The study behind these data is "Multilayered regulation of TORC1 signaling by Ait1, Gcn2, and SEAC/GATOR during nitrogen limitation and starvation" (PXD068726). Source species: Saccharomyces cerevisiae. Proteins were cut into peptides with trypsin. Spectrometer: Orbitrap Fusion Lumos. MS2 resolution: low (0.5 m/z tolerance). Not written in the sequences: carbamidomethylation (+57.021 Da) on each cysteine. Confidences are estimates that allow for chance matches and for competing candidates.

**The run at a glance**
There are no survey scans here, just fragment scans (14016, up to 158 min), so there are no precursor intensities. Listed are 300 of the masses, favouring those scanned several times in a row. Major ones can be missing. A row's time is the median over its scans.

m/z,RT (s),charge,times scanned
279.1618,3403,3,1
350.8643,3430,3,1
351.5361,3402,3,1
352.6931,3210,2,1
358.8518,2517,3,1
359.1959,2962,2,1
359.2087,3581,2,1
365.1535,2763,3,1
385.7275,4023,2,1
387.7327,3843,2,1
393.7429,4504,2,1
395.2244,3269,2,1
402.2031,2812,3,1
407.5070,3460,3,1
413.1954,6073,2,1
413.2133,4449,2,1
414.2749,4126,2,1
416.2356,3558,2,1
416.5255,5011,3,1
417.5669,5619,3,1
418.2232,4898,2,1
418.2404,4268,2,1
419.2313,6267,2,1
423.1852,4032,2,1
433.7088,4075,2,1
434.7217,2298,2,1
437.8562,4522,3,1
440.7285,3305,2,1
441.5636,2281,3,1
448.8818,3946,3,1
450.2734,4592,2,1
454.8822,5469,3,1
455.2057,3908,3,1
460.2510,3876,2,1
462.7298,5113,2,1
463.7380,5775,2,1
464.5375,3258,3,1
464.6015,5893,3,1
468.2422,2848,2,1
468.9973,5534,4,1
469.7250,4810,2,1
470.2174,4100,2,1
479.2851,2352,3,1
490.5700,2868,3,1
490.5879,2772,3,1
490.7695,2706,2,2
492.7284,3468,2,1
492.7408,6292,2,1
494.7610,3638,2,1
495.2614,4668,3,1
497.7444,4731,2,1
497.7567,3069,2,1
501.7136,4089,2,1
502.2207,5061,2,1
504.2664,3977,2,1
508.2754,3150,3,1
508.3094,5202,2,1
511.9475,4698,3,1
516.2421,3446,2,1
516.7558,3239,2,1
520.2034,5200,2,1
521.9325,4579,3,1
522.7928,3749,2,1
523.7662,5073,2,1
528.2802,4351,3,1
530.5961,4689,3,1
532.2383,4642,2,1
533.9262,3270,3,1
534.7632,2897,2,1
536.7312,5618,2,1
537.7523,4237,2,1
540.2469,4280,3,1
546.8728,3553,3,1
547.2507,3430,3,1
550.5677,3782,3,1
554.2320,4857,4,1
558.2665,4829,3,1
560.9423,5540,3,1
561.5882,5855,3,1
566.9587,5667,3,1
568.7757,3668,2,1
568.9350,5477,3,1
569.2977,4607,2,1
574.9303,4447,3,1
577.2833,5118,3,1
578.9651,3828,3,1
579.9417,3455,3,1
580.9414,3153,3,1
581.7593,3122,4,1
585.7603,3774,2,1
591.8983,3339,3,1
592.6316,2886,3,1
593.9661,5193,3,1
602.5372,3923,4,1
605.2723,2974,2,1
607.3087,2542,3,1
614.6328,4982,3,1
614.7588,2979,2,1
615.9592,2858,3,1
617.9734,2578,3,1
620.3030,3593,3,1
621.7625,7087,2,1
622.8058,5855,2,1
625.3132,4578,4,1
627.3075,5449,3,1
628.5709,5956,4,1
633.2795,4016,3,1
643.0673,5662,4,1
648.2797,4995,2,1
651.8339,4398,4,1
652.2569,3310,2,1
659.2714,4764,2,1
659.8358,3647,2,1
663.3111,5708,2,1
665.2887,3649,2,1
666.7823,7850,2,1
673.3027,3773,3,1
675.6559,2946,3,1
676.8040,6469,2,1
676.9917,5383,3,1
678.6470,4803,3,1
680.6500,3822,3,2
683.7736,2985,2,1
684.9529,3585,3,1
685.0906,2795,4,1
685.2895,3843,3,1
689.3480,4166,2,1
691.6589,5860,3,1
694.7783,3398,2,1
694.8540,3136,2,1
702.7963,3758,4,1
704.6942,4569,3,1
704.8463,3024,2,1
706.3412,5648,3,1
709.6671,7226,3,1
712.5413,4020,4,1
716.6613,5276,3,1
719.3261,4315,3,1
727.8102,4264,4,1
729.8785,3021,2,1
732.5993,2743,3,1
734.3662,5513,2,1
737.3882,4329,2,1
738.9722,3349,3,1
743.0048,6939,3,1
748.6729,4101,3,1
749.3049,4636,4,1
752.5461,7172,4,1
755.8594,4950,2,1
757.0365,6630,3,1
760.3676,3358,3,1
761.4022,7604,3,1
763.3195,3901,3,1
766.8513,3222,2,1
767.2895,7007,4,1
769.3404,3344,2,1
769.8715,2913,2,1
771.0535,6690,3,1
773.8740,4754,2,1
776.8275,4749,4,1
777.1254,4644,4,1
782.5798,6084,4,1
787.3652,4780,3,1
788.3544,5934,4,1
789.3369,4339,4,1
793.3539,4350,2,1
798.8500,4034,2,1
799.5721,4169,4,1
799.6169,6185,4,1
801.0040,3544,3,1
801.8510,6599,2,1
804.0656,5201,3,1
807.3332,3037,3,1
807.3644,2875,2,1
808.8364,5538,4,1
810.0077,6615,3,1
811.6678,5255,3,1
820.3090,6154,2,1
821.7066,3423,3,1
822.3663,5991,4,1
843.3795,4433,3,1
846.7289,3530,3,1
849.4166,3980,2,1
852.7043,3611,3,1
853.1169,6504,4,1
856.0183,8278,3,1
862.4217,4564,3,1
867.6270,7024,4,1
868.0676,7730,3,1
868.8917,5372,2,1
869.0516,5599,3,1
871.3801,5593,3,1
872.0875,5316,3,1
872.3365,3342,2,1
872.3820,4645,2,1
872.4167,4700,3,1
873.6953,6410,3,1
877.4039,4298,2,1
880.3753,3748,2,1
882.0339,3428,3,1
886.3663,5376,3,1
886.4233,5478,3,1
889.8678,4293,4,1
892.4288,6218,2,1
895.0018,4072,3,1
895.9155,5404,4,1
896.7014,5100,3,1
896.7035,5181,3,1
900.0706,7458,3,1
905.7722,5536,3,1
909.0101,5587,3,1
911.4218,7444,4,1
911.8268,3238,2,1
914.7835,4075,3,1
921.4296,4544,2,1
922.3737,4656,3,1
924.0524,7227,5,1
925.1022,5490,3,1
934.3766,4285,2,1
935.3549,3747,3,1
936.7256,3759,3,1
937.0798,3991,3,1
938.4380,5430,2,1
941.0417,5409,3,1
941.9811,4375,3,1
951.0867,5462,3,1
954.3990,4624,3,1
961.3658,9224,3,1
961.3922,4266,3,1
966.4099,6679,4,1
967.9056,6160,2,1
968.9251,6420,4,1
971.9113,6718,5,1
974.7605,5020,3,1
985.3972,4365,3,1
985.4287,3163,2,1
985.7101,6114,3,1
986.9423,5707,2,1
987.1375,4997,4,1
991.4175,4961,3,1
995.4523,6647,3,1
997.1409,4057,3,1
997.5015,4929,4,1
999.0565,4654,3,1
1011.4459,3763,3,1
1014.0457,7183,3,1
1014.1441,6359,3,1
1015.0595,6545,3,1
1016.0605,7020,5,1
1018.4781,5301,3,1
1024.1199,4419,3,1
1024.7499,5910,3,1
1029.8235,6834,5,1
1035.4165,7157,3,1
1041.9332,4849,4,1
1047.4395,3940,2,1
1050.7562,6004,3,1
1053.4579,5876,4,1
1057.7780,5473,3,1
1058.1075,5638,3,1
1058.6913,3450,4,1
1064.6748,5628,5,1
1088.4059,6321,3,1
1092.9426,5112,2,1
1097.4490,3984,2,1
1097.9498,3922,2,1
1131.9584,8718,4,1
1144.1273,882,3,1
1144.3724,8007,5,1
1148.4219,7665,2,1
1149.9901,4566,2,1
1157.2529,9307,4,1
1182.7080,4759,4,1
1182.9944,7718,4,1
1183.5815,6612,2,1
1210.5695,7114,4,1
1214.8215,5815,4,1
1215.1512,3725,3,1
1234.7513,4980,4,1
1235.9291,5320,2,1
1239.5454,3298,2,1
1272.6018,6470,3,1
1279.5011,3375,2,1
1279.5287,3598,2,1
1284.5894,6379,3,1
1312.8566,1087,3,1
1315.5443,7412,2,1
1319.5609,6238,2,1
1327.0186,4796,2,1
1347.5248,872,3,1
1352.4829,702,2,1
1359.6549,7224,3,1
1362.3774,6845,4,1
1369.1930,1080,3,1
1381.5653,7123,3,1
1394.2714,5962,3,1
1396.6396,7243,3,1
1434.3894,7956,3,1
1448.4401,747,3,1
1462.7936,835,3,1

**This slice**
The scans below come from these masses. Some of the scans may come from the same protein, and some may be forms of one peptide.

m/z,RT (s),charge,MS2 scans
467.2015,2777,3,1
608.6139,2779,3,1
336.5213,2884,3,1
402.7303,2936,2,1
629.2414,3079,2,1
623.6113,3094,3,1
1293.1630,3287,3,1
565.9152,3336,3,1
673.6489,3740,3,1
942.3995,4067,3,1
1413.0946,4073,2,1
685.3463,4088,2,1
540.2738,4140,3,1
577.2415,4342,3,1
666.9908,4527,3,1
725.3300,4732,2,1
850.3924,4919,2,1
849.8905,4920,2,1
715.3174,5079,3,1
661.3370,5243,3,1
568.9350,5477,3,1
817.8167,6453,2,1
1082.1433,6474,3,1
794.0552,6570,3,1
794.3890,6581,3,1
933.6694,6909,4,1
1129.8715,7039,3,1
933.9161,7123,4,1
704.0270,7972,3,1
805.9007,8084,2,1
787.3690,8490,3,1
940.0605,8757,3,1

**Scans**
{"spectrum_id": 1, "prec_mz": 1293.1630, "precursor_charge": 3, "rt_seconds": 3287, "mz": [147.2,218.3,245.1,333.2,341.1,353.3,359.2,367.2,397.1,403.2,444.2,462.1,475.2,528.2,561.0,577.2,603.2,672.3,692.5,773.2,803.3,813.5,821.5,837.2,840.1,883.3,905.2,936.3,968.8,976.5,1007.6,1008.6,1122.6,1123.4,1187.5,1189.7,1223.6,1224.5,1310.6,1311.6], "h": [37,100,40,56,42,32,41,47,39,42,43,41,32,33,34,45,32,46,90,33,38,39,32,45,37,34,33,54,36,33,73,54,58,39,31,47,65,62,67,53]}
Plausible peptides: no peptide assigned

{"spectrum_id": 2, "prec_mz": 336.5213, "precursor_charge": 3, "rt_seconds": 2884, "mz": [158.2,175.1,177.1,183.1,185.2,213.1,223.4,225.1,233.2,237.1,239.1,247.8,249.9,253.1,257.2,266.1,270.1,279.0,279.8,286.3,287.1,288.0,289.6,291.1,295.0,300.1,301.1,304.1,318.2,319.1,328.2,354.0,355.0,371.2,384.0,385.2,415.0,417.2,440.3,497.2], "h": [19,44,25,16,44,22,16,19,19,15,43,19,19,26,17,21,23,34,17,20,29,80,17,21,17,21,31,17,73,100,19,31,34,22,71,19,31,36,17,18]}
Plausible peptides:
1. VIRTS(ph)PVR | 35%
2. VIRT(ph)SPVR | 10%
The site of the modification is ambiguous.
Assigned peaks, taking the likeliest candidate:
y(1): 175.1
a(2) or b(3)^2: 185.2
b(2): 213.1
y(2)-NH3: 257.2
y(4)^2 or b(5)-H3PO4^2: 270.1
parent-H3PO4^3: 304.1
b(5)^2: 319.1
y(3): 371.2
b(7)^2: 417.2

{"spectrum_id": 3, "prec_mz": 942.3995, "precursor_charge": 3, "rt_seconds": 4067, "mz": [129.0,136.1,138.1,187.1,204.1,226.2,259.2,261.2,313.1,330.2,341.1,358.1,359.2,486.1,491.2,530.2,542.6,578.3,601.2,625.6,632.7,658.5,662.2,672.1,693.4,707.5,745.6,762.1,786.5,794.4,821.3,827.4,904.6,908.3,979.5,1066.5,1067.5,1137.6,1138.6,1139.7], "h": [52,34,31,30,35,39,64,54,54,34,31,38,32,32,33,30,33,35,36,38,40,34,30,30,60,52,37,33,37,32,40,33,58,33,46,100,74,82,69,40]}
Plausible peptides:
1. SNGVQDDGGDNDNDATIASANSESTENK | 99%
Assigned peaks:
b(3): 259.2
y(2): 261.2
b(4): 358.1
y(4): 491.2
y(5): 578.3
b(14)-H2O^2: 693.4
y(6): 707.5
y(7): 794.4
y(8): 908.3
y(9): 979.5
y(10): 1066.5
y(10) M+1: 1067.5
y(11): 1137.6
y(11) M+1: 1138.6

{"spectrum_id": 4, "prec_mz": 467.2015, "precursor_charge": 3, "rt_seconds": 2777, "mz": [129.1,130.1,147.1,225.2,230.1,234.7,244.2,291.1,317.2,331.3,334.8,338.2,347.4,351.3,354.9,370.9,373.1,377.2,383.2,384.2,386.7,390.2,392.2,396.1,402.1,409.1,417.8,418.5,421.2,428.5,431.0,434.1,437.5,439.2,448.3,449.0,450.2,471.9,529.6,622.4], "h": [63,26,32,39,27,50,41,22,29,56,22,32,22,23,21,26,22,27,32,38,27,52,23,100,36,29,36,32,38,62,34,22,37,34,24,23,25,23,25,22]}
Plausible peptides:
1. GS(ph)SRS(ph)PSLHSPK | 45%
2. GSS(ph)RS(ph)PSLHSPK | 35%
3. GS(ph)S(ph)RSPSLHSPK | 10%
4. GSSRS(ph)PS(ph)LHSPK | 5%
The site of the modification is ambiguous.
Assigned peaks, taking the likeliest candidate:
y(1)-H2O: 129.1
y(1): 147.1
b(2): 225.2
b(4)^2 or y(4)^2: 234.7
y(2): 244.2
y(3): 331.3
y(6)^2: 334.8
y(7)^2: 383.2
b(8)-H3PO4^2 or y(8)-H3PO4^2: 417.8
b(4)-H2O or y(4)-H2O: 450.2

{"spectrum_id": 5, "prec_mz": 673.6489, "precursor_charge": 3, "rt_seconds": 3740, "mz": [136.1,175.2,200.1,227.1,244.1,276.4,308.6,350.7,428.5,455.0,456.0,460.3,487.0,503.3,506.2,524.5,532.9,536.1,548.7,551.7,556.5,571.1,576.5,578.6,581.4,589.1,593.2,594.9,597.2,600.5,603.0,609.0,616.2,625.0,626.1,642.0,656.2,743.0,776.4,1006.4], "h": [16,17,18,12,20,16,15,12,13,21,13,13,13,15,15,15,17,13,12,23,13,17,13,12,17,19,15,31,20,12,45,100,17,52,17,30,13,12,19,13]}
Plausible peptides:
1. RVSGSTAGDSSIASS(ph)SSNLR | 35%
2. RVSGSTAGDSSIASSSS(ph)NLR | 20%
3. RVSGSTAGDSSIASSS(ph)SNLR | 15%
4. RVSGSTAGDSSIAS(ph)SSSNLR | 10%
The site of the modification is ambiguous.
Assigned peaks, taking the likeliest candidate:
y(1): 175.2
b(5)^2: 244.1
b(11)^2: 503.3
y(5): 576.5
y(11)^2: 594.9

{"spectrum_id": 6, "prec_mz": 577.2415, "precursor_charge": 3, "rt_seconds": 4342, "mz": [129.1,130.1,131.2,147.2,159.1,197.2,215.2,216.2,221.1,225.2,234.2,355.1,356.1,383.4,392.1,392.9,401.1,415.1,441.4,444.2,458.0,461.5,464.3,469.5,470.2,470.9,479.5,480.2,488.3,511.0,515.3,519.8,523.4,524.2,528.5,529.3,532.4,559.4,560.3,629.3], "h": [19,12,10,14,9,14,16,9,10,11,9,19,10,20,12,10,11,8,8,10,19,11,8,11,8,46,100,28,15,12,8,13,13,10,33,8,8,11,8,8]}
Plausible peptides:
1. TISETCGKS(ph)MS(ph)QIK | 30%
2. TIS(ph)ETCGKSMS(ph)QIK | 10%
3. TISET(ph)CGKSMS(ph)QIK | 5%
4. TIS(ph)ETCGKS(ph)MSQIK | 5%
The site of the modification is ambiguous.
Assigned peaks, taking the likeliest candidate:
y(1)-H2O: 129.1
y(1): 147.2
b(2)-H2O: 197.2
b(2): 215.2
y(8)-H3PO4^2: 470.9
y(8)^2: 519.8
b(5): 532.4

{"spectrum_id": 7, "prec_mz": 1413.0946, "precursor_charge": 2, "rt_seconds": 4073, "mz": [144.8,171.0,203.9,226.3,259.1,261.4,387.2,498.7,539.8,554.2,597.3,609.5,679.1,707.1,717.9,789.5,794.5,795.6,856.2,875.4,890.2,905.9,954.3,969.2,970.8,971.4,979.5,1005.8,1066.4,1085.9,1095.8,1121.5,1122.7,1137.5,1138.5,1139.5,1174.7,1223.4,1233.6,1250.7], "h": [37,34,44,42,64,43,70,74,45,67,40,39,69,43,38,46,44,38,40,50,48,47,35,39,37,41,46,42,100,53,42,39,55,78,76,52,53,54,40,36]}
The same neutral mass as scan 3, in a different charge state and at about the same time. Shared peaks include that scan's b(3), y(2), y(6), y(7), y(9), y(10) and y(11).
Plausible peptides:
1. SNGVQDDGGDNDNDATIASANSESTENK | 90%
Assigned peaks:
b(3): 259.1
y(2): 261.4
y(6): 707.1
y(7): 794.5
y(9): 979.5
y(10): 1066.4
y(11): 1137.5
b(12): 1174.7
y(12): 1250.7

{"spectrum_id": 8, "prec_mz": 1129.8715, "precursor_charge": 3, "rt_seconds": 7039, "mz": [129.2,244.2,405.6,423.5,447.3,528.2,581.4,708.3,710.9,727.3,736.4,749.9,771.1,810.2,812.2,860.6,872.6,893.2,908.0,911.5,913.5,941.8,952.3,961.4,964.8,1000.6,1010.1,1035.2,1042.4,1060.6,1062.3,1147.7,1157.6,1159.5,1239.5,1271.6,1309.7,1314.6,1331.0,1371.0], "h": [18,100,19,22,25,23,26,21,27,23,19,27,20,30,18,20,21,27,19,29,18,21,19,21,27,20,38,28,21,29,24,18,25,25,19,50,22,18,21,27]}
Plausible peptides:
1. HSDNTTATTINDVPPPIDVGEATT(ph)PTMTSVPK | 40%
2. HSDNTTATTINDVPPPIDVGEAT(ph)TPTMTSVPK | 35%
The site of the modification is ambiguous.
Assigned peaks, taking the likeliest candidate:
y(1)-H2O: 129.2
y(2): 244.2
b(7): 727.3
y(14)^2: 749.9
b(8)-H2O: 810.2
y(8): 860.6
b(9)-H2O: 911.5
y(18)^2: 961.4
y(19)-H2O^2: 1000.6
b(10): 1042.4
b(12): 1271.6
b(26)-H3PO4^2: 1314.6
y(25)^2: 1331.0

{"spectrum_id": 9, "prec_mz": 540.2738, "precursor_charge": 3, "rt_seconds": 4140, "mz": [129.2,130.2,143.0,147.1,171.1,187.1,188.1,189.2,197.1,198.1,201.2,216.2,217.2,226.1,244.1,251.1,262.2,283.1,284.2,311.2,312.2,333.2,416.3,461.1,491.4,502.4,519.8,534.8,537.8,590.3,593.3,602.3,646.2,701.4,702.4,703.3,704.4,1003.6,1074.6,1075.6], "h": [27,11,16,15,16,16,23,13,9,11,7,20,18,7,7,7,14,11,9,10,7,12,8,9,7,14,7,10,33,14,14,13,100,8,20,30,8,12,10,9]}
Plausible peptides:
1. NTISEAGDKLEQADK | 99%
Assigned peaks:
y(1)-H2O: 129.2
y(1): 147.1
a(2): 188.1
b(2)-H2O: 198.1
b(2): 216.2
y(2)-H2O: 244.1
y(2): 262.2
b(3)-H2O: 311.2
y(3): 333.2
b(4) or y(7)^2: 416.3
y(9)^2: 502.4
y(10)^2: 537.8
y(5): 590.3
y(11)-H2O^2: 593.3
y(11)^2: 602.3
y(12)^2: 646.2
y(13)^2: 702.4
y(6): 703.3
y(6) M+1: 704.4
y(9): 1003.6
y(10): 1074.6
y(10) M+1: 1075.6

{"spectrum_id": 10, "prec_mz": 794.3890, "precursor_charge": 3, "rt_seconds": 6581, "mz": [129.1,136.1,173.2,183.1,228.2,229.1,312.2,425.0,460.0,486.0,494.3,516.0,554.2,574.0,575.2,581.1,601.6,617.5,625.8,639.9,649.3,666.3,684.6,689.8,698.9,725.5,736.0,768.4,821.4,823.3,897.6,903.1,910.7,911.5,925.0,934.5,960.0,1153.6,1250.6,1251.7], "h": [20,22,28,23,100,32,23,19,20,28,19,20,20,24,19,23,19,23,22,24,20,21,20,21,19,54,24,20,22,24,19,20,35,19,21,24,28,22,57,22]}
Plausible peptides:
1. VQFSTSVLST(ph)PSNEGNNLIHR at M+1 | 35%
2. VQFSTSVLS(ph)TPSNEGNNLIHR at M+1 | 20%
3. VQFSTS(ph)VLSTPSNEGNNLIHR at M+1 | 15%
4. VQFST(ph)SVLSTPSNEGNNLIHR at M+1 | 10%
The site of the modification is ambiguous.
Assigned peaks, taking the likeliest candidate:
b(2): 228.2
y(2): 312.2
y(11)^2: 625.8
y(8)-H2O: 934.5
y(17)^2: 960.0
y(10): 1153.6
y(11): 1250.6
y(11) M+1: 1251.7

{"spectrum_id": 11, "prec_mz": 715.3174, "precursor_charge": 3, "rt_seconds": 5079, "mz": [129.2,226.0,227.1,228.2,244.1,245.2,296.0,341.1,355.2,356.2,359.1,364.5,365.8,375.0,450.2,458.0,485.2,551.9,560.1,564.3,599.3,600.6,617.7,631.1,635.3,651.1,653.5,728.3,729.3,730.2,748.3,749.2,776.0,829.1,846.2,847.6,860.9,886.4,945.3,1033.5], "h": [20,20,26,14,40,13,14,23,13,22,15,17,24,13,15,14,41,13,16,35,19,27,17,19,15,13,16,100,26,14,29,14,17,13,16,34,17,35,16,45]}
Plausible peptides:
1. NEHS(ph)NLAVEDNIPEEEPK | 90%
Assigned peaks:
b(2)-H2O or b(4)-H3PO4^2: 226.0
b(2)-NH3 or y(2)-NH3: 227.1
y(2): 244.1
y(3)-H2O: 355.2
b(7)-H3PO4^2: 375.0
b(4)-H3PO4: 450.2
y(4)-NH3: 485.2
y(10)^2: 600.6
y(6): 728.3
y(6) M+1: 729.3
b(7)-H3PO4 or b(13)-H2O^2: 748.3
b(7): 846.2
b(15)^2: 886.4
b(8): 945.3

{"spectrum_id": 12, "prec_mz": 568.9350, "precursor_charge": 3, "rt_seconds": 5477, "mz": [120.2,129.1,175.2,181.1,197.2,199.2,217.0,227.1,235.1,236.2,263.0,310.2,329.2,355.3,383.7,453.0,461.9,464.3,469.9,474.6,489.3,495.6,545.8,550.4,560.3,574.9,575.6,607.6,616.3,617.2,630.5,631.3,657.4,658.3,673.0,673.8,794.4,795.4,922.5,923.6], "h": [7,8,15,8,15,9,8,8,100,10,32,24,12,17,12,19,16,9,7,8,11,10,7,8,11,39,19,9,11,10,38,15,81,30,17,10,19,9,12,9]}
Plausible peptides:
1. DFLT(ph)PEQHPSNIAR | 99%
Assigned peaks:
imm(F): 120.2
y(1): 175.2
a(2): 235.1
b(2): 263.0
y(6)^2: 329.2
y(10)^3: 383.7
y(8)^2: 461.9
y(5): 560.3
y(10)^2: 574.9
y(11)-H3PO4^2: 616.3
y(6): 657.4
y(6) M+1: 658.3
y(12)-H3PO4^2: 673.0
y(7): 794.4
y(8): 922.5

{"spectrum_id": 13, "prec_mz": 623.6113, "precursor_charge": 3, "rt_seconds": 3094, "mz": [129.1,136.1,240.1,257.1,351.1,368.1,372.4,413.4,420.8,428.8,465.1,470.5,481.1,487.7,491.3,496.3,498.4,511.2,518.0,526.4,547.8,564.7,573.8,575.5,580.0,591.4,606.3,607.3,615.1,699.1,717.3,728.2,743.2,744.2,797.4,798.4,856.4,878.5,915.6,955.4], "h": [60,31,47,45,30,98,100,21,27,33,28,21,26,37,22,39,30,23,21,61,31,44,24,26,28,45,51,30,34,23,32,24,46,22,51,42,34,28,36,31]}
Plausible peptides:
1. RT(ph)SSTDSVVIHDDNDK | 90%
Assigned peaks:
a(1) or y(1)-H2O: 129.1
b(2)-H3PO4: 240.1
y(6)^2: 372.4
y(7)^2: 428.8
y(4): 491.3
y(14)^3: 511.2
parent-H3PO4^3: 591.4
y(5): 606.3
b(7)-H3PO4: 717.3
b(6): 728.2
y(6): 743.2
y(6) M+1: 744.2
y(7): 856.4
y(8): 955.4

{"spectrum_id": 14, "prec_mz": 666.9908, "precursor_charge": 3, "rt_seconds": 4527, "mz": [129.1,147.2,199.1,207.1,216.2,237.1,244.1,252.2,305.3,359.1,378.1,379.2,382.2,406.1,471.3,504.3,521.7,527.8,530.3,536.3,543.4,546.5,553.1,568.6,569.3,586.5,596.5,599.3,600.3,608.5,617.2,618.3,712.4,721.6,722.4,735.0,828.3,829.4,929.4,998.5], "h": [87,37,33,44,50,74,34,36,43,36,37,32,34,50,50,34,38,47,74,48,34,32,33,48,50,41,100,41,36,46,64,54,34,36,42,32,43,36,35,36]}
Plausible peptides:
1. TNEDASTLTQKLS(ph)PQASK | 70%
2. TNEDAS(ph)TLTQKLSPQASK | 10%
3. TNEDASTLT(ph)QKLSPQASK | 10%
4. TNEDAST(ph)LTQKLSPQASK | 5%
The site of the modification is ambiguous.
Assigned peaks, taking the likeliest candidate:
y(1)-H2O: 129.1
y(1): 147.2
b(2): 216.2
y(3): 305.3
y(5): 530.3
y(6)-H3PO4: 599.3
y(13)^2 or b(14)-H3PO4^2: 735.0
y(15)^2: 828.3

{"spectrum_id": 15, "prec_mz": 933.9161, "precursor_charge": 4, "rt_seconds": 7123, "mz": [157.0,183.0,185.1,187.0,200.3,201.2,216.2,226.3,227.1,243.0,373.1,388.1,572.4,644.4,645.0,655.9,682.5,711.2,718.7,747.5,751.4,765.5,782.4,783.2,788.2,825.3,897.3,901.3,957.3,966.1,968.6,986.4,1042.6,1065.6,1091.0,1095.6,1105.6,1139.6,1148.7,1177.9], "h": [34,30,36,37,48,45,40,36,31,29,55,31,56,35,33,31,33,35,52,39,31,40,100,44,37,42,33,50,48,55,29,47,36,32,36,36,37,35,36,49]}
Plausible peptides:
1. SREAQSEESEDEESGS(ph)KEN(deam)GEPLSYDPLGNLIR | 65%
Assigned peaks:
y(1)-H2O: 157.0
b(3)^2: 187.0
a(2): 216.2
b(3): 373.1
y(5): 572.4
y(7): 782.4
b(7): 788.2
y(8): 897.3
b(19)^2: 1095.6
b(21)-H3PO4^2: 1139.6

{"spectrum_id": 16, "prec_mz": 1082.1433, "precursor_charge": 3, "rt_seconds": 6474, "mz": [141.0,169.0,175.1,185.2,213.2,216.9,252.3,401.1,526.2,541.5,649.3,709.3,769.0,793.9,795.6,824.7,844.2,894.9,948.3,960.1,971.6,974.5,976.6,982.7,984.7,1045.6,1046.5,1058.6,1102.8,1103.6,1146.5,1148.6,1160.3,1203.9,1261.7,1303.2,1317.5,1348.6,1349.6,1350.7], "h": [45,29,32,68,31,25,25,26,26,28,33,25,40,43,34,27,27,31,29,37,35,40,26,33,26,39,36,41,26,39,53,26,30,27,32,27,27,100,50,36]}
Plausible peptides: no peptide assigned

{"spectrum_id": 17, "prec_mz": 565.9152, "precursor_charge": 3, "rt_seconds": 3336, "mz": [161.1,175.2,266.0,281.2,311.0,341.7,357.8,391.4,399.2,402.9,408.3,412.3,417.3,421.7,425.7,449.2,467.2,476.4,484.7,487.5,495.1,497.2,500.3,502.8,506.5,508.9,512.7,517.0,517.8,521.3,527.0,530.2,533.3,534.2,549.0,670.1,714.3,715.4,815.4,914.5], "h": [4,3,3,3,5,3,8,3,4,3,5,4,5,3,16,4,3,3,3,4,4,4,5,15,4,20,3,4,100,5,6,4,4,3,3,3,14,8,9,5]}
Plausible peptides:
1. TSQSS(ph)PNVTPSHMSR | 25%
2. TS(ph)QSSPNVTPSHMSR | 20%
3. T(ph)SQSSPNVTPSHMSR | 20%
4. TSQS(ph)SPNVTPSHMSR | 20%
The site of the modification is ambiguous.
Assigned peaks, taking the likeliest candidate:
a(2): 161.1
y(1): 175.2
y(6)^2: 357.8
y(7)^2: 408.3
y(11)-H2O^3: 425.7
y(4): 530.2
y(6): 714.3
y(6) M+1: 715.4
y(7): 815.4
y(8): 914.5

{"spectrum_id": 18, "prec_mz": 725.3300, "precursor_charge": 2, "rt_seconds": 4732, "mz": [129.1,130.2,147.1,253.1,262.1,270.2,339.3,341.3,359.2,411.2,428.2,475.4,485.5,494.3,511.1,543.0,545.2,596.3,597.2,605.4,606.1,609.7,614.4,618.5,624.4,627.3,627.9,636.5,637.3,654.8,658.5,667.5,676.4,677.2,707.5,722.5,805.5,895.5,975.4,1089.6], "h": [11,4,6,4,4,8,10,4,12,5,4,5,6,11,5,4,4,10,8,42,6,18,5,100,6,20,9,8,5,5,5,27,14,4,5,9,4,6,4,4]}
Plausible peptides:
1. RLS(ph)SVVTTS(ph)PDK | 50%
2. RLSS(ph)VVTTS(ph)PDK | 20%
3. RLS(ph)SVVTT(ph)SPDK | 10%
4. RLS(ph)SVVT(ph)TSPDK | 5%
The site of the modification is ambiguous.
Assigned peaks, taking the likeliest candidate:
a(1) or y(1)-H2O: 129.1
y(1): 147.1
b(2)-NH3: 253.1
y(2): 262.1
b(2): 270.2
b(3)-H3PO4: 339.3
y(3)-H2O: 341.3
y(3): 359.2
y(4)-H3PO4: 428.2
b(5)-H2O: 605.4
b(5)-NH3: 606.1
b(6)-H3PO4: 624.4
y(5): 627.3
parent-H3PO4^2: 676.4
b(6): 722.5
b(7)-H2O: 805.5

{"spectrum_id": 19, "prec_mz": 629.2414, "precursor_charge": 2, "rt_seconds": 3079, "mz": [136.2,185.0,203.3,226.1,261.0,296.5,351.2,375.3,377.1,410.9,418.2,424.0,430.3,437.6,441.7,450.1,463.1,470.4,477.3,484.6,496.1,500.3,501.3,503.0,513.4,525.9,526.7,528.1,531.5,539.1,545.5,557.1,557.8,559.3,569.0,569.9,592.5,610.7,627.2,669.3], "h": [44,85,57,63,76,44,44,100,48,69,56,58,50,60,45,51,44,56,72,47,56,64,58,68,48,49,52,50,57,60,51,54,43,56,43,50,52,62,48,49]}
Plausible peptides:
1. GAS(ph)DEDDINNK | 98%
Assigned peaks:
y(2): 261.0
b(4): 410.9
b(6)-H3PO4: 557.1

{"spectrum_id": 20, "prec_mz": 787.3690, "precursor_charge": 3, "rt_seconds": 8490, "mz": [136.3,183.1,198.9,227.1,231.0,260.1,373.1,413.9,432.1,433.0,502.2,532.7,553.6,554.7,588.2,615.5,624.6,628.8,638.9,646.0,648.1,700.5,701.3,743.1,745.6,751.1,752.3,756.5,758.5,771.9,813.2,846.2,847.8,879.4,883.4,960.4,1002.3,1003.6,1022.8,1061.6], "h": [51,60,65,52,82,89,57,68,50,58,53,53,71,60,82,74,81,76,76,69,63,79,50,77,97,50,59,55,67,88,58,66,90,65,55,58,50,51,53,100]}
Plausible peptides:
1. VT(ph)ESETEDEVVTESELELIK at M+1 | 55%
2. VTES(ph)ETEDEVVTESELELIK at M+1 | 20%
3. VTESET(ph)EDEVVTESELELIK at M+1 | 10%
The site of the modification is ambiguous.
Assigned peaks, taking the likeliest candidate:
b(2)-H3PO4: 183.1
y(2): 260.1
y(3): 373.1
y(4): 502.2
y(5): 615.5
b(12)^2: 700.5
y(13)^2: 752.3
b(7)-H3PO4: 758.5
y(8): 960.4
y(9): 1061.6

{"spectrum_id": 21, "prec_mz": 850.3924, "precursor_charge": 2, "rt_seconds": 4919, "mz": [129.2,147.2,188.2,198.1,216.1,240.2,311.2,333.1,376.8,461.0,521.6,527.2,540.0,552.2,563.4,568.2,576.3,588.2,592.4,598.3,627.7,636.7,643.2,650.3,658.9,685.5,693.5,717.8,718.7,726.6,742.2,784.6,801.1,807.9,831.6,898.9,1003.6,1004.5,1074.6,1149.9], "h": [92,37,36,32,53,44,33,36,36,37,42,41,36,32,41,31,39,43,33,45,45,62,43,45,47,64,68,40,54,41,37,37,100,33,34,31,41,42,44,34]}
Plausible peptides:
1. NTIS(ph)EAGDKLEQADK at M+1 | 99%
Assigned peaks:
y(1)-H2O: 129.2
y(1): 147.2
a(2): 188.2
b(2)-H2O: 198.1
b(2): 216.1
b(3)-H2O: 311.2
y(3): 333.1
y(4): 461.0
b(5)-H3PO4: 527.2
b(6)-H3PO4: 598.3
y(13)-H3PO4^2: 693.5
parent-H3PO4^2: 801.1
y(7): 831.6
y(9): 1003.6
y(10): 1074.6

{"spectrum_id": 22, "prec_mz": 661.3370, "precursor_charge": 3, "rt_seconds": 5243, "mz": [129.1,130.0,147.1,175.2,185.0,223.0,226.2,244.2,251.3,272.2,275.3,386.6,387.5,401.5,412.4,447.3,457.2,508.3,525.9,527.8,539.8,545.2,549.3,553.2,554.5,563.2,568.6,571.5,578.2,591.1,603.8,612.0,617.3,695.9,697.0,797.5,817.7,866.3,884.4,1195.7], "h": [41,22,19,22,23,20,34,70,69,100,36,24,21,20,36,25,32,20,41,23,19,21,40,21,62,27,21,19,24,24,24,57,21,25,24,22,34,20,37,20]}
Plausible peptides:
1. IHKPTISGS(ph)PSTFGTFPK | 65%
2. IHKPT(ph)ISGSPSTFGTFPK | 20%
3. IHKPTIS(ph)GSPSTFGTFPK | 10%
The site of the modification is ambiguous.
Assigned peaks, taking the likeliest candidate:
y(1)-H2O: 129.1
y(1): 147.1
a(2): 223.0
y(2)-H2O: 226.2
y(2): 244.2
b(2): 251.3
y(5)^2: 275.3
y(10)-H3PO4^2: 525.9
y(5): 549.3
y(11)-H3PO4^2: 554.5
y(16)^3: 578.2
y(7): 797.5
y(16)-H3PO4^2: 817.7
y(16)^2 or y(8)-H2O: 866.3
y(8): 884.4

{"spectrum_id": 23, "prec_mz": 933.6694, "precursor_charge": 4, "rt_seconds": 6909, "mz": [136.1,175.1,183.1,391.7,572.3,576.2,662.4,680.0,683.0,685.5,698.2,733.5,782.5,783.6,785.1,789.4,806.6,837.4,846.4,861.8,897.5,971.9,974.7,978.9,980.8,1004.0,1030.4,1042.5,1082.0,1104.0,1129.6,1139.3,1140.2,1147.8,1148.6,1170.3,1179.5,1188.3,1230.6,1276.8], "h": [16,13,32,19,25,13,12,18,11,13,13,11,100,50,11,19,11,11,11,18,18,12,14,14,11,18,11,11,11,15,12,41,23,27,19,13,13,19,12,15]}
Plausible peptides:
1. S(ph)REAQSEESEDEESGSKENGEPLSYDPLGNLIR | 30%
2. SREAQS(ph)EESEDEESGSKENGEPLSYDPLGNLIR | 25%
3. SREAQSEES(ph)EDEESGSKENGEPLSYDPLGNLIR | 25%
4. SREAQSEESEDEES(ph)GSKENGEPLSYDPLGNLIR | 5%
The site of the modification is ambiguous.
Assigned peaks, taking the likeliest candidate:
imm(Y): 136.1
y(1): 175.1
y(7)^2: 391.7
y(5): 572.3
y(6): 685.5
y(7): 782.5
y(7) M+1: 783.6
b(14)^2: 837.4
y(8): 897.5
y(19)^2: 1030.4
y(9)-H2O: 1042.5
b(21)-H3PO4^2: 1139.3
b(21)^2: 1188.3
b(11)-H3PO4: 1230.6

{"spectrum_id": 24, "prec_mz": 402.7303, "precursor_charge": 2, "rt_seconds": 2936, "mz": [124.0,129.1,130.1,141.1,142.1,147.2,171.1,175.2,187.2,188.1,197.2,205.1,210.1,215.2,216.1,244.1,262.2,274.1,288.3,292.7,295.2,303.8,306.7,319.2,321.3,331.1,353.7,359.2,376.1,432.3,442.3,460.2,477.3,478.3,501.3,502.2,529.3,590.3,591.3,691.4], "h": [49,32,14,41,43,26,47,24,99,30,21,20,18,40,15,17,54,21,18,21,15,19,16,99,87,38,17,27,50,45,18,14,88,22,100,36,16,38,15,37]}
Plausible peptides:
1. ITITNDK | 98%
Assigned peaks:
y(1)-H2O: 129.1
y(1): 147.2
a(2): 187.2
b(2)-H2O: 197.2
b(2): 215.2
y(2)-H2O: 244.1
y(2): 262.2
y(3)-NH3: 359.2
y(3): 376.1
y(4)-NH3: 460.2
y(4): 477.3
y(4) M+1: 478.3
y(5): 590.3
y(5) M+1: 591.3
y(6): 691.4

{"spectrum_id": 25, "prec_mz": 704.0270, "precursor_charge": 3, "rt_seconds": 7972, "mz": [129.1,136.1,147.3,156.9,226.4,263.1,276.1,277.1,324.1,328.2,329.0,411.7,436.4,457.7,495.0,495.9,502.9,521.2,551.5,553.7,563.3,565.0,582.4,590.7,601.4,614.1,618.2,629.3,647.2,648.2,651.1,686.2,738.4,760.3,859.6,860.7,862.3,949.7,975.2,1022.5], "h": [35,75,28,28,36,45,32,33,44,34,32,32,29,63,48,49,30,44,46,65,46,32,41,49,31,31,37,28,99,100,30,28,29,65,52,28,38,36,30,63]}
Plausible peptides:
1. VQES(ph)PSGPLIYVLPQSSTK | 65%
2. VQESPS(ph)GPLIYVLPQSSTK | 20%
The site of the modification is ambiguous.
Assigned peaks, taking the likeliest candidate:
imm(Y): 136.1
y(6)^2: 324.1
b(10)-H3PO4^2: 495.9
y(9)-H2O^2: 502.9
y(6)-H2O: 629.3
y(6): 647.2
y(7): 760.3
y(8): 859.6
y(8) M+1: 860.7
b(8): 862.3
y(9): 1022.5

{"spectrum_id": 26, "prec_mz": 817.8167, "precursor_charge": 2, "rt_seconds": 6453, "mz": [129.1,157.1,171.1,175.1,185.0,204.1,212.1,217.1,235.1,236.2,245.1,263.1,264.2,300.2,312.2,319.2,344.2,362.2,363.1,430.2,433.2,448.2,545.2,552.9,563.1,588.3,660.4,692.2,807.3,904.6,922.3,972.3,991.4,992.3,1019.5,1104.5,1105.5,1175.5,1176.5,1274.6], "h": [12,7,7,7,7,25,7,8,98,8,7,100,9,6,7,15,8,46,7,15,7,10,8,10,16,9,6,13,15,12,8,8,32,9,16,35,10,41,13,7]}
Plausible peptides:
1. DFVALS(ph)DDEDEDGK | 99%
Assigned peaks:
y(1)-H2O: 129.1
y(2): 204.1
a(2): 235.1
b(2)-H2O: 245.1
b(2): 263.1
y(3): 319.2
b(3)-H2O: 344.2
b(3): 362.2
b(3) M+1: 363.1
y(4)-H2O: 430.2
b(4): 433.2
y(4): 448.2
y(10)-H3PO4^2: 552.9
y(5): 563.1
y(11)-H3PO4^2: 588.3
y(6): 692.2
y(7): 807.3
y(8): 922.3
y(9)-H3PO4: 991.4
y(9)-H3PO4 M+1: 992.3
y(10)-H3PO4: 1104.5
y(10)-H3PO4 M+1: 1105.5
y(11)-H3PO4: 1175.5
y(11)-H3PO4 M+1: 1176.5
y(12)-H3PO4: 1274.6

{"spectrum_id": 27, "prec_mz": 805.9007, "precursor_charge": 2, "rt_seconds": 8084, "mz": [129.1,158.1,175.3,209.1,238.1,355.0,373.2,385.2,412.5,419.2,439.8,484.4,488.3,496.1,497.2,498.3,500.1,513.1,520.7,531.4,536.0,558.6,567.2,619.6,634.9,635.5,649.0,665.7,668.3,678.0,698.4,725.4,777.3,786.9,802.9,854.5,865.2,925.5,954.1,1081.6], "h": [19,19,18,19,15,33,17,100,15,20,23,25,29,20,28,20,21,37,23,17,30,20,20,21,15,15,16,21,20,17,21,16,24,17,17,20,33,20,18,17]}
Plausible peptides:
1. S(ph)SSTSNLENLIPLR | 25%
2. SS(ph)STSNLENLIPLR | 20%
3. SSS(ph)TSNLENLIPLR | 20%
4. SSSTS(ph)NLENLIPLR | 15%
The site of the modification is ambiguous.
Assigned peaks, taking the likeliest candidate:
y(1)-NH3: 158.1
y(1): 175.3
y(3): 385.2
y(8)^2: 484.4
y(11)^2: 635.5
y(6): 725.4
y(7): 854.5
y(9): 1081.6

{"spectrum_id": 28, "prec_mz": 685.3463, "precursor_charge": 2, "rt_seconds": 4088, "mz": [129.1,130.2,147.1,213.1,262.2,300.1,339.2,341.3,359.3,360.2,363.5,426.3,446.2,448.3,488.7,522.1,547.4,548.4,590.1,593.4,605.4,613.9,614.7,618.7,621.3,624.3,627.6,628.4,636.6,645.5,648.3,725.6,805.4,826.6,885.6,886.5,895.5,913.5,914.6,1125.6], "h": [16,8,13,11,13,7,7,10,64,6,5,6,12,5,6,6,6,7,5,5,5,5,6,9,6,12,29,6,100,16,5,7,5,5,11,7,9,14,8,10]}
Plausible peptides:
1. RLS(ph)SVVTTSPDK | 65%
2. RLSS(ph)VVTTSPDK | 30%
The site of the modification is ambiguous.
Assigned peaks, taking the likeliest candidate:
a(1) or y(1)-H2O: 129.1
y(1): 147.1
y(2): 262.2
b(3)-H3PO4: 339.2
y(3)-H2O: 341.3
y(3): 359.3
y(3) M+1: 360.2
b(4)-H3PO4: 426.3
y(4): 446.2
y(5): 547.4
b(5)-H2O: 605.4
b(6)-H3PO4: 624.3
parent-H3PO4^2: 636.6
y(6): 648.3
b(7)-H3PO4: 725.6
b(7)-H2O: 805.4
b(8)-H3PO4: 826.6
b(9)-H3PO4: 913.5
b(9)-H3PO4 M+1: 914.6
b(11)-H3PO4: 1125.6

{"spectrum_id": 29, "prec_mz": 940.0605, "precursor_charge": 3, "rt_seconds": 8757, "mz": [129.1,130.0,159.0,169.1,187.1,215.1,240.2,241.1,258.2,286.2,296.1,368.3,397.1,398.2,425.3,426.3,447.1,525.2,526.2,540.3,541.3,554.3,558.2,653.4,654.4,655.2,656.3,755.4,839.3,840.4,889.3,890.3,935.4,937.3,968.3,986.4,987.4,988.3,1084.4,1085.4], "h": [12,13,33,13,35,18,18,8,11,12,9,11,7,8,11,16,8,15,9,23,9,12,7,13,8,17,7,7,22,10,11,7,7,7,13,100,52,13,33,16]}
Plausible peptides:
1. DVANDQEYFKPAAWVPPTEDDS(ph)DE | 70%
2. DVANDQEYFKPAAWVPPT(ph)EDDSDE | 20%
The site of the modification is ambiguous.
Assigned peaks, taking the likeliest candidate:
y(1)-H2O: 130.0
imm(W): 159.0
a(2): 187.1
b(2): 215.1
a(3) or b(5)^2: 258.2
b(3): 286.2
y(4)-H3PO4: 447.1
b(7)-NH3: 755.4
y(8)-H3PO4: 889.3
b(8): 935.4
y(9)-H3PO4: 986.4
y(9): 1084.4

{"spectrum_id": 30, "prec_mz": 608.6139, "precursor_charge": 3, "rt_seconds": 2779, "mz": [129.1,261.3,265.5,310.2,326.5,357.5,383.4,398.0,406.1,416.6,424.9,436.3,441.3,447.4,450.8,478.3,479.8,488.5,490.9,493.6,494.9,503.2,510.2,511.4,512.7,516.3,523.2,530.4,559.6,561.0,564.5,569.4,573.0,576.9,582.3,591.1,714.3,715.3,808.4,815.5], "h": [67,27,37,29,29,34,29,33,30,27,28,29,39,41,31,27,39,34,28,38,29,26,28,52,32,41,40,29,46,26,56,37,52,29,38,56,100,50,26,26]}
Plausible peptides:
1. KTSQSSPNVT(ph)PSHMSR | 25%
2. KTSQSS(ph)PNVTPSHMSR | 15%
3. KTSQS(ph)SPNVTPSHMSR | 5%
4. KT(ph)SQSSPNVTPSHMSR | 5%
The site of the modification is ambiguous.
Assigned peaks, taking the likeliest candidate:
b(6)^2: 310.2
y(4): 530.4
y(6): 714.3
y(6) M+1: 715.3

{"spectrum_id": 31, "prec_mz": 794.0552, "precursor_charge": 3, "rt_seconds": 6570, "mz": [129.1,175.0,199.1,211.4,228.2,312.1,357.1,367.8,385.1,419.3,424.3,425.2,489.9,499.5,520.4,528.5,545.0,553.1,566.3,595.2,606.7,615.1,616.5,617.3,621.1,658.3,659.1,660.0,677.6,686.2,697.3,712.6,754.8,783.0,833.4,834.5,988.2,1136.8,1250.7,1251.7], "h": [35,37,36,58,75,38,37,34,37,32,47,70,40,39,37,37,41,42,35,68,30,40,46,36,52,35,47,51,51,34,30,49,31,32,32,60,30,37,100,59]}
Plausible peptides:
1. VQFSTSVLST(ph)PSNEGNNLIHR | 30%
2. VQFS(ph)TSVLSTPSNEGNNLIHR | 20%
3. VQFSTSVLSTPS(ph)NEGNNLIHR | 10%
4. VQFSTS(ph)VLSTPSNEGNNLIHR | 10%
The site of the modification is ambiguous.
Assigned peaks, taking the likeliest candidate:
y(1): 175.0
y(2): 312.1
b(3)-H2O: 357.1
y(3): 425.2
b(10)^2: 566.3
y(16)^3: 606.7
b(12)^2: 658.3

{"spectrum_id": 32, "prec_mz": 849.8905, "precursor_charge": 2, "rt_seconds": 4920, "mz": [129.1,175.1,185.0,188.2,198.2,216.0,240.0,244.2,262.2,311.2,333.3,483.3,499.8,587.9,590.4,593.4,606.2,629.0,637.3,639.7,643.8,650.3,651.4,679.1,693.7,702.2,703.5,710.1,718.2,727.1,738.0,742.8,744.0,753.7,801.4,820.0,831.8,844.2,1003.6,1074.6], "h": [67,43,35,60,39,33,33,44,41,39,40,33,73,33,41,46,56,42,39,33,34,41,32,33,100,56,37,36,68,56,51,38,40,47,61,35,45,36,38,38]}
Relative to scan 9, the neutral mass is about 79.97 Da heavier. Shared peaks include scan 9's y(2), y(3), y(5), y(6), y(9) and y(10).
Plausible peptides:
1. NTIS(ph)EAGDKLEQADK | 90%
2. NT(ph)ISEAGDKLEQADK | 10%
The site of the modification is ambiguous.
Assigned peaks, taking the likeliest candidate:
a(2): 188.2
b(2)-H2O: 198.2
y(2): 262.2
y(3): 333.3
y(5): 590.4
y(6): 703.5
parent-H3PO4^2: 801.4
y(9): 1003.6
y(10): 1074.6

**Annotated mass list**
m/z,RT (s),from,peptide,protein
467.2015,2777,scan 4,GS(ph)SRS(ph)PSLHSPK (site uncertain),BUL1
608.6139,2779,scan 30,KTSQSSPNVT(ph)PSHMSR (only a guess),"DAL81, if the peptide is right"
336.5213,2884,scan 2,VIRTS(ph)PVR (only a guess),"BUD3, if the peptide is right"
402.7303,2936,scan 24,ITITNDK,SSA1 (or a close relative)
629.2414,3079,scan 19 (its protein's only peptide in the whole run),GAS(ph)DEDDINNK,RXT2 (rests on one peptide)
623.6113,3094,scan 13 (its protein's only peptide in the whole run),RT(ph)SSTDSVVIHDDNDK,STU1 (rests on one peptide)
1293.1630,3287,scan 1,unlabelled,-
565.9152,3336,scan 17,TSQSS(ph)PNVTPSHMSR (site uncertain),DAL81
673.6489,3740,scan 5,RVSGSTAGDSSIASS(ph)SSNLR (site uncertain),TPS3
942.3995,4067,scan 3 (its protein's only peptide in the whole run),SNGVQDDGGDNDNDATIASANSESTENK,RSC58 (rests on one peptide)
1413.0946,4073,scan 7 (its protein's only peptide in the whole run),SNGVQDDGGDNDNDATIASANSESTENK,RSC58 (rests on one peptide)
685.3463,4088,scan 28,RLS(ph)SVVTTSPDK (site uncertain),BUD6
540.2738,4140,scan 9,NTISEAGDKLEQADK,SSA1 (or a close relative)
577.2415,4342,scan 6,TISETCGKS(ph)MS(ph)QIK (only a guess),"CDC9, if the peptide is right"
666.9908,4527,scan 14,TNEDASTLTQKLS(ph)PQASK (site uncertain),BUD3
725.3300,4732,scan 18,RLS(ph)SVVTTS(ph)PDK (site uncertain),BUD6
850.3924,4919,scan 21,NTIS(ph)EAGDKLEQADK at M+1,SSA1 (or a close relative)
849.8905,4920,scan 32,NTIS(ph)EAGDKLEQADK (site uncertain),SSA1 (or a close relative)
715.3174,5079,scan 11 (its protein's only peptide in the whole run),NEHS(ph)NLAVEDNIPEEEPK,RCO1 (rests on one peptide)
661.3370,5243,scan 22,IHKPTISGS(ph)PSTFGTFPK (site uncertain),RIM15
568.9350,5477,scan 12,DFLT(ph)PEQHPSNIAR,RIM15
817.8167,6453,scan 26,DFVALS(ph)DDEDEDGK,BUD3
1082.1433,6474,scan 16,unlabelled,-
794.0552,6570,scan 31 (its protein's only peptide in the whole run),VQFSTSVLST(ph)PSNEGNNLIHR (only a guess),"MMP1, if the peptide is right (rests on one peptide)"
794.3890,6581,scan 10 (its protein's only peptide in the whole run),VQFSTSVLST(ph)PSNEGNNLIHR at M+1 (site uncertain),MMP1 (rests on one peptide)
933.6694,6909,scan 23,S(ph)REAQSEESEDEESGSKENGEPLSYDPLGNLIR (site uncertain),TSR3
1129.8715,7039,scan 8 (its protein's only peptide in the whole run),HSDNTTATTINDVPPPIDVGEATT(ph)PTMTSVPK (only a guess),"PAN3, if the peptide is right (rests on one peptide)"
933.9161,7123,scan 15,SREAQSEESEDEESGS(ph)KEN(deam)GEPLSYDPLGNLIR (uncertain),"TSR3, if the peptide is right"
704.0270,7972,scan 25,VQES(ph)PSGPLIYVLPQSSTK (site uncertain),BUD3
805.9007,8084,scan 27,S(ph)SSTSNLENLIPLR (site uncertain),BUL1
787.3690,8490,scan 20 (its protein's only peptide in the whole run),VT(ph)ESETEDEVVTESELELIK at M+1 (site uncertain),BPT1 (rests on one peptide)
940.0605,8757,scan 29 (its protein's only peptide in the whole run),DVANDQEYFKPAAWVPPTEDDS(ph)DE (site uncertain),DPH5 (rests on one peptide)

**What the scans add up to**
- Scans 4 and 27: 2 peptides of Ubiquitin ligase-binding protein BUL1 (BUL1, P48524). These scans cover residues 52-63 and 193-206 of its 976 residues.
- Scans 9, 21, 24 and 32: 2 peptides of Heat shock protein SSA1 (SSA1, P10591). These scans cover residues 498-504 and 548-562 of its 642 residues. Each could also come from a close relative.
- Scans 12 and 22: 2 peptides of Serine/threonine-protein kinase RIM15 (RIM15, P43565). These scans cover residues 744-757 and 1494-1511 of its 1770 residues.
- Scans 14, 25 and 26: 3 peptides of Bud site selection protein 3 (BUD3, P25558). These scans cover residues 1137-1154, 1512-1530 and 1609-1622 of its 1636 residues. Scan 2 may belong here too.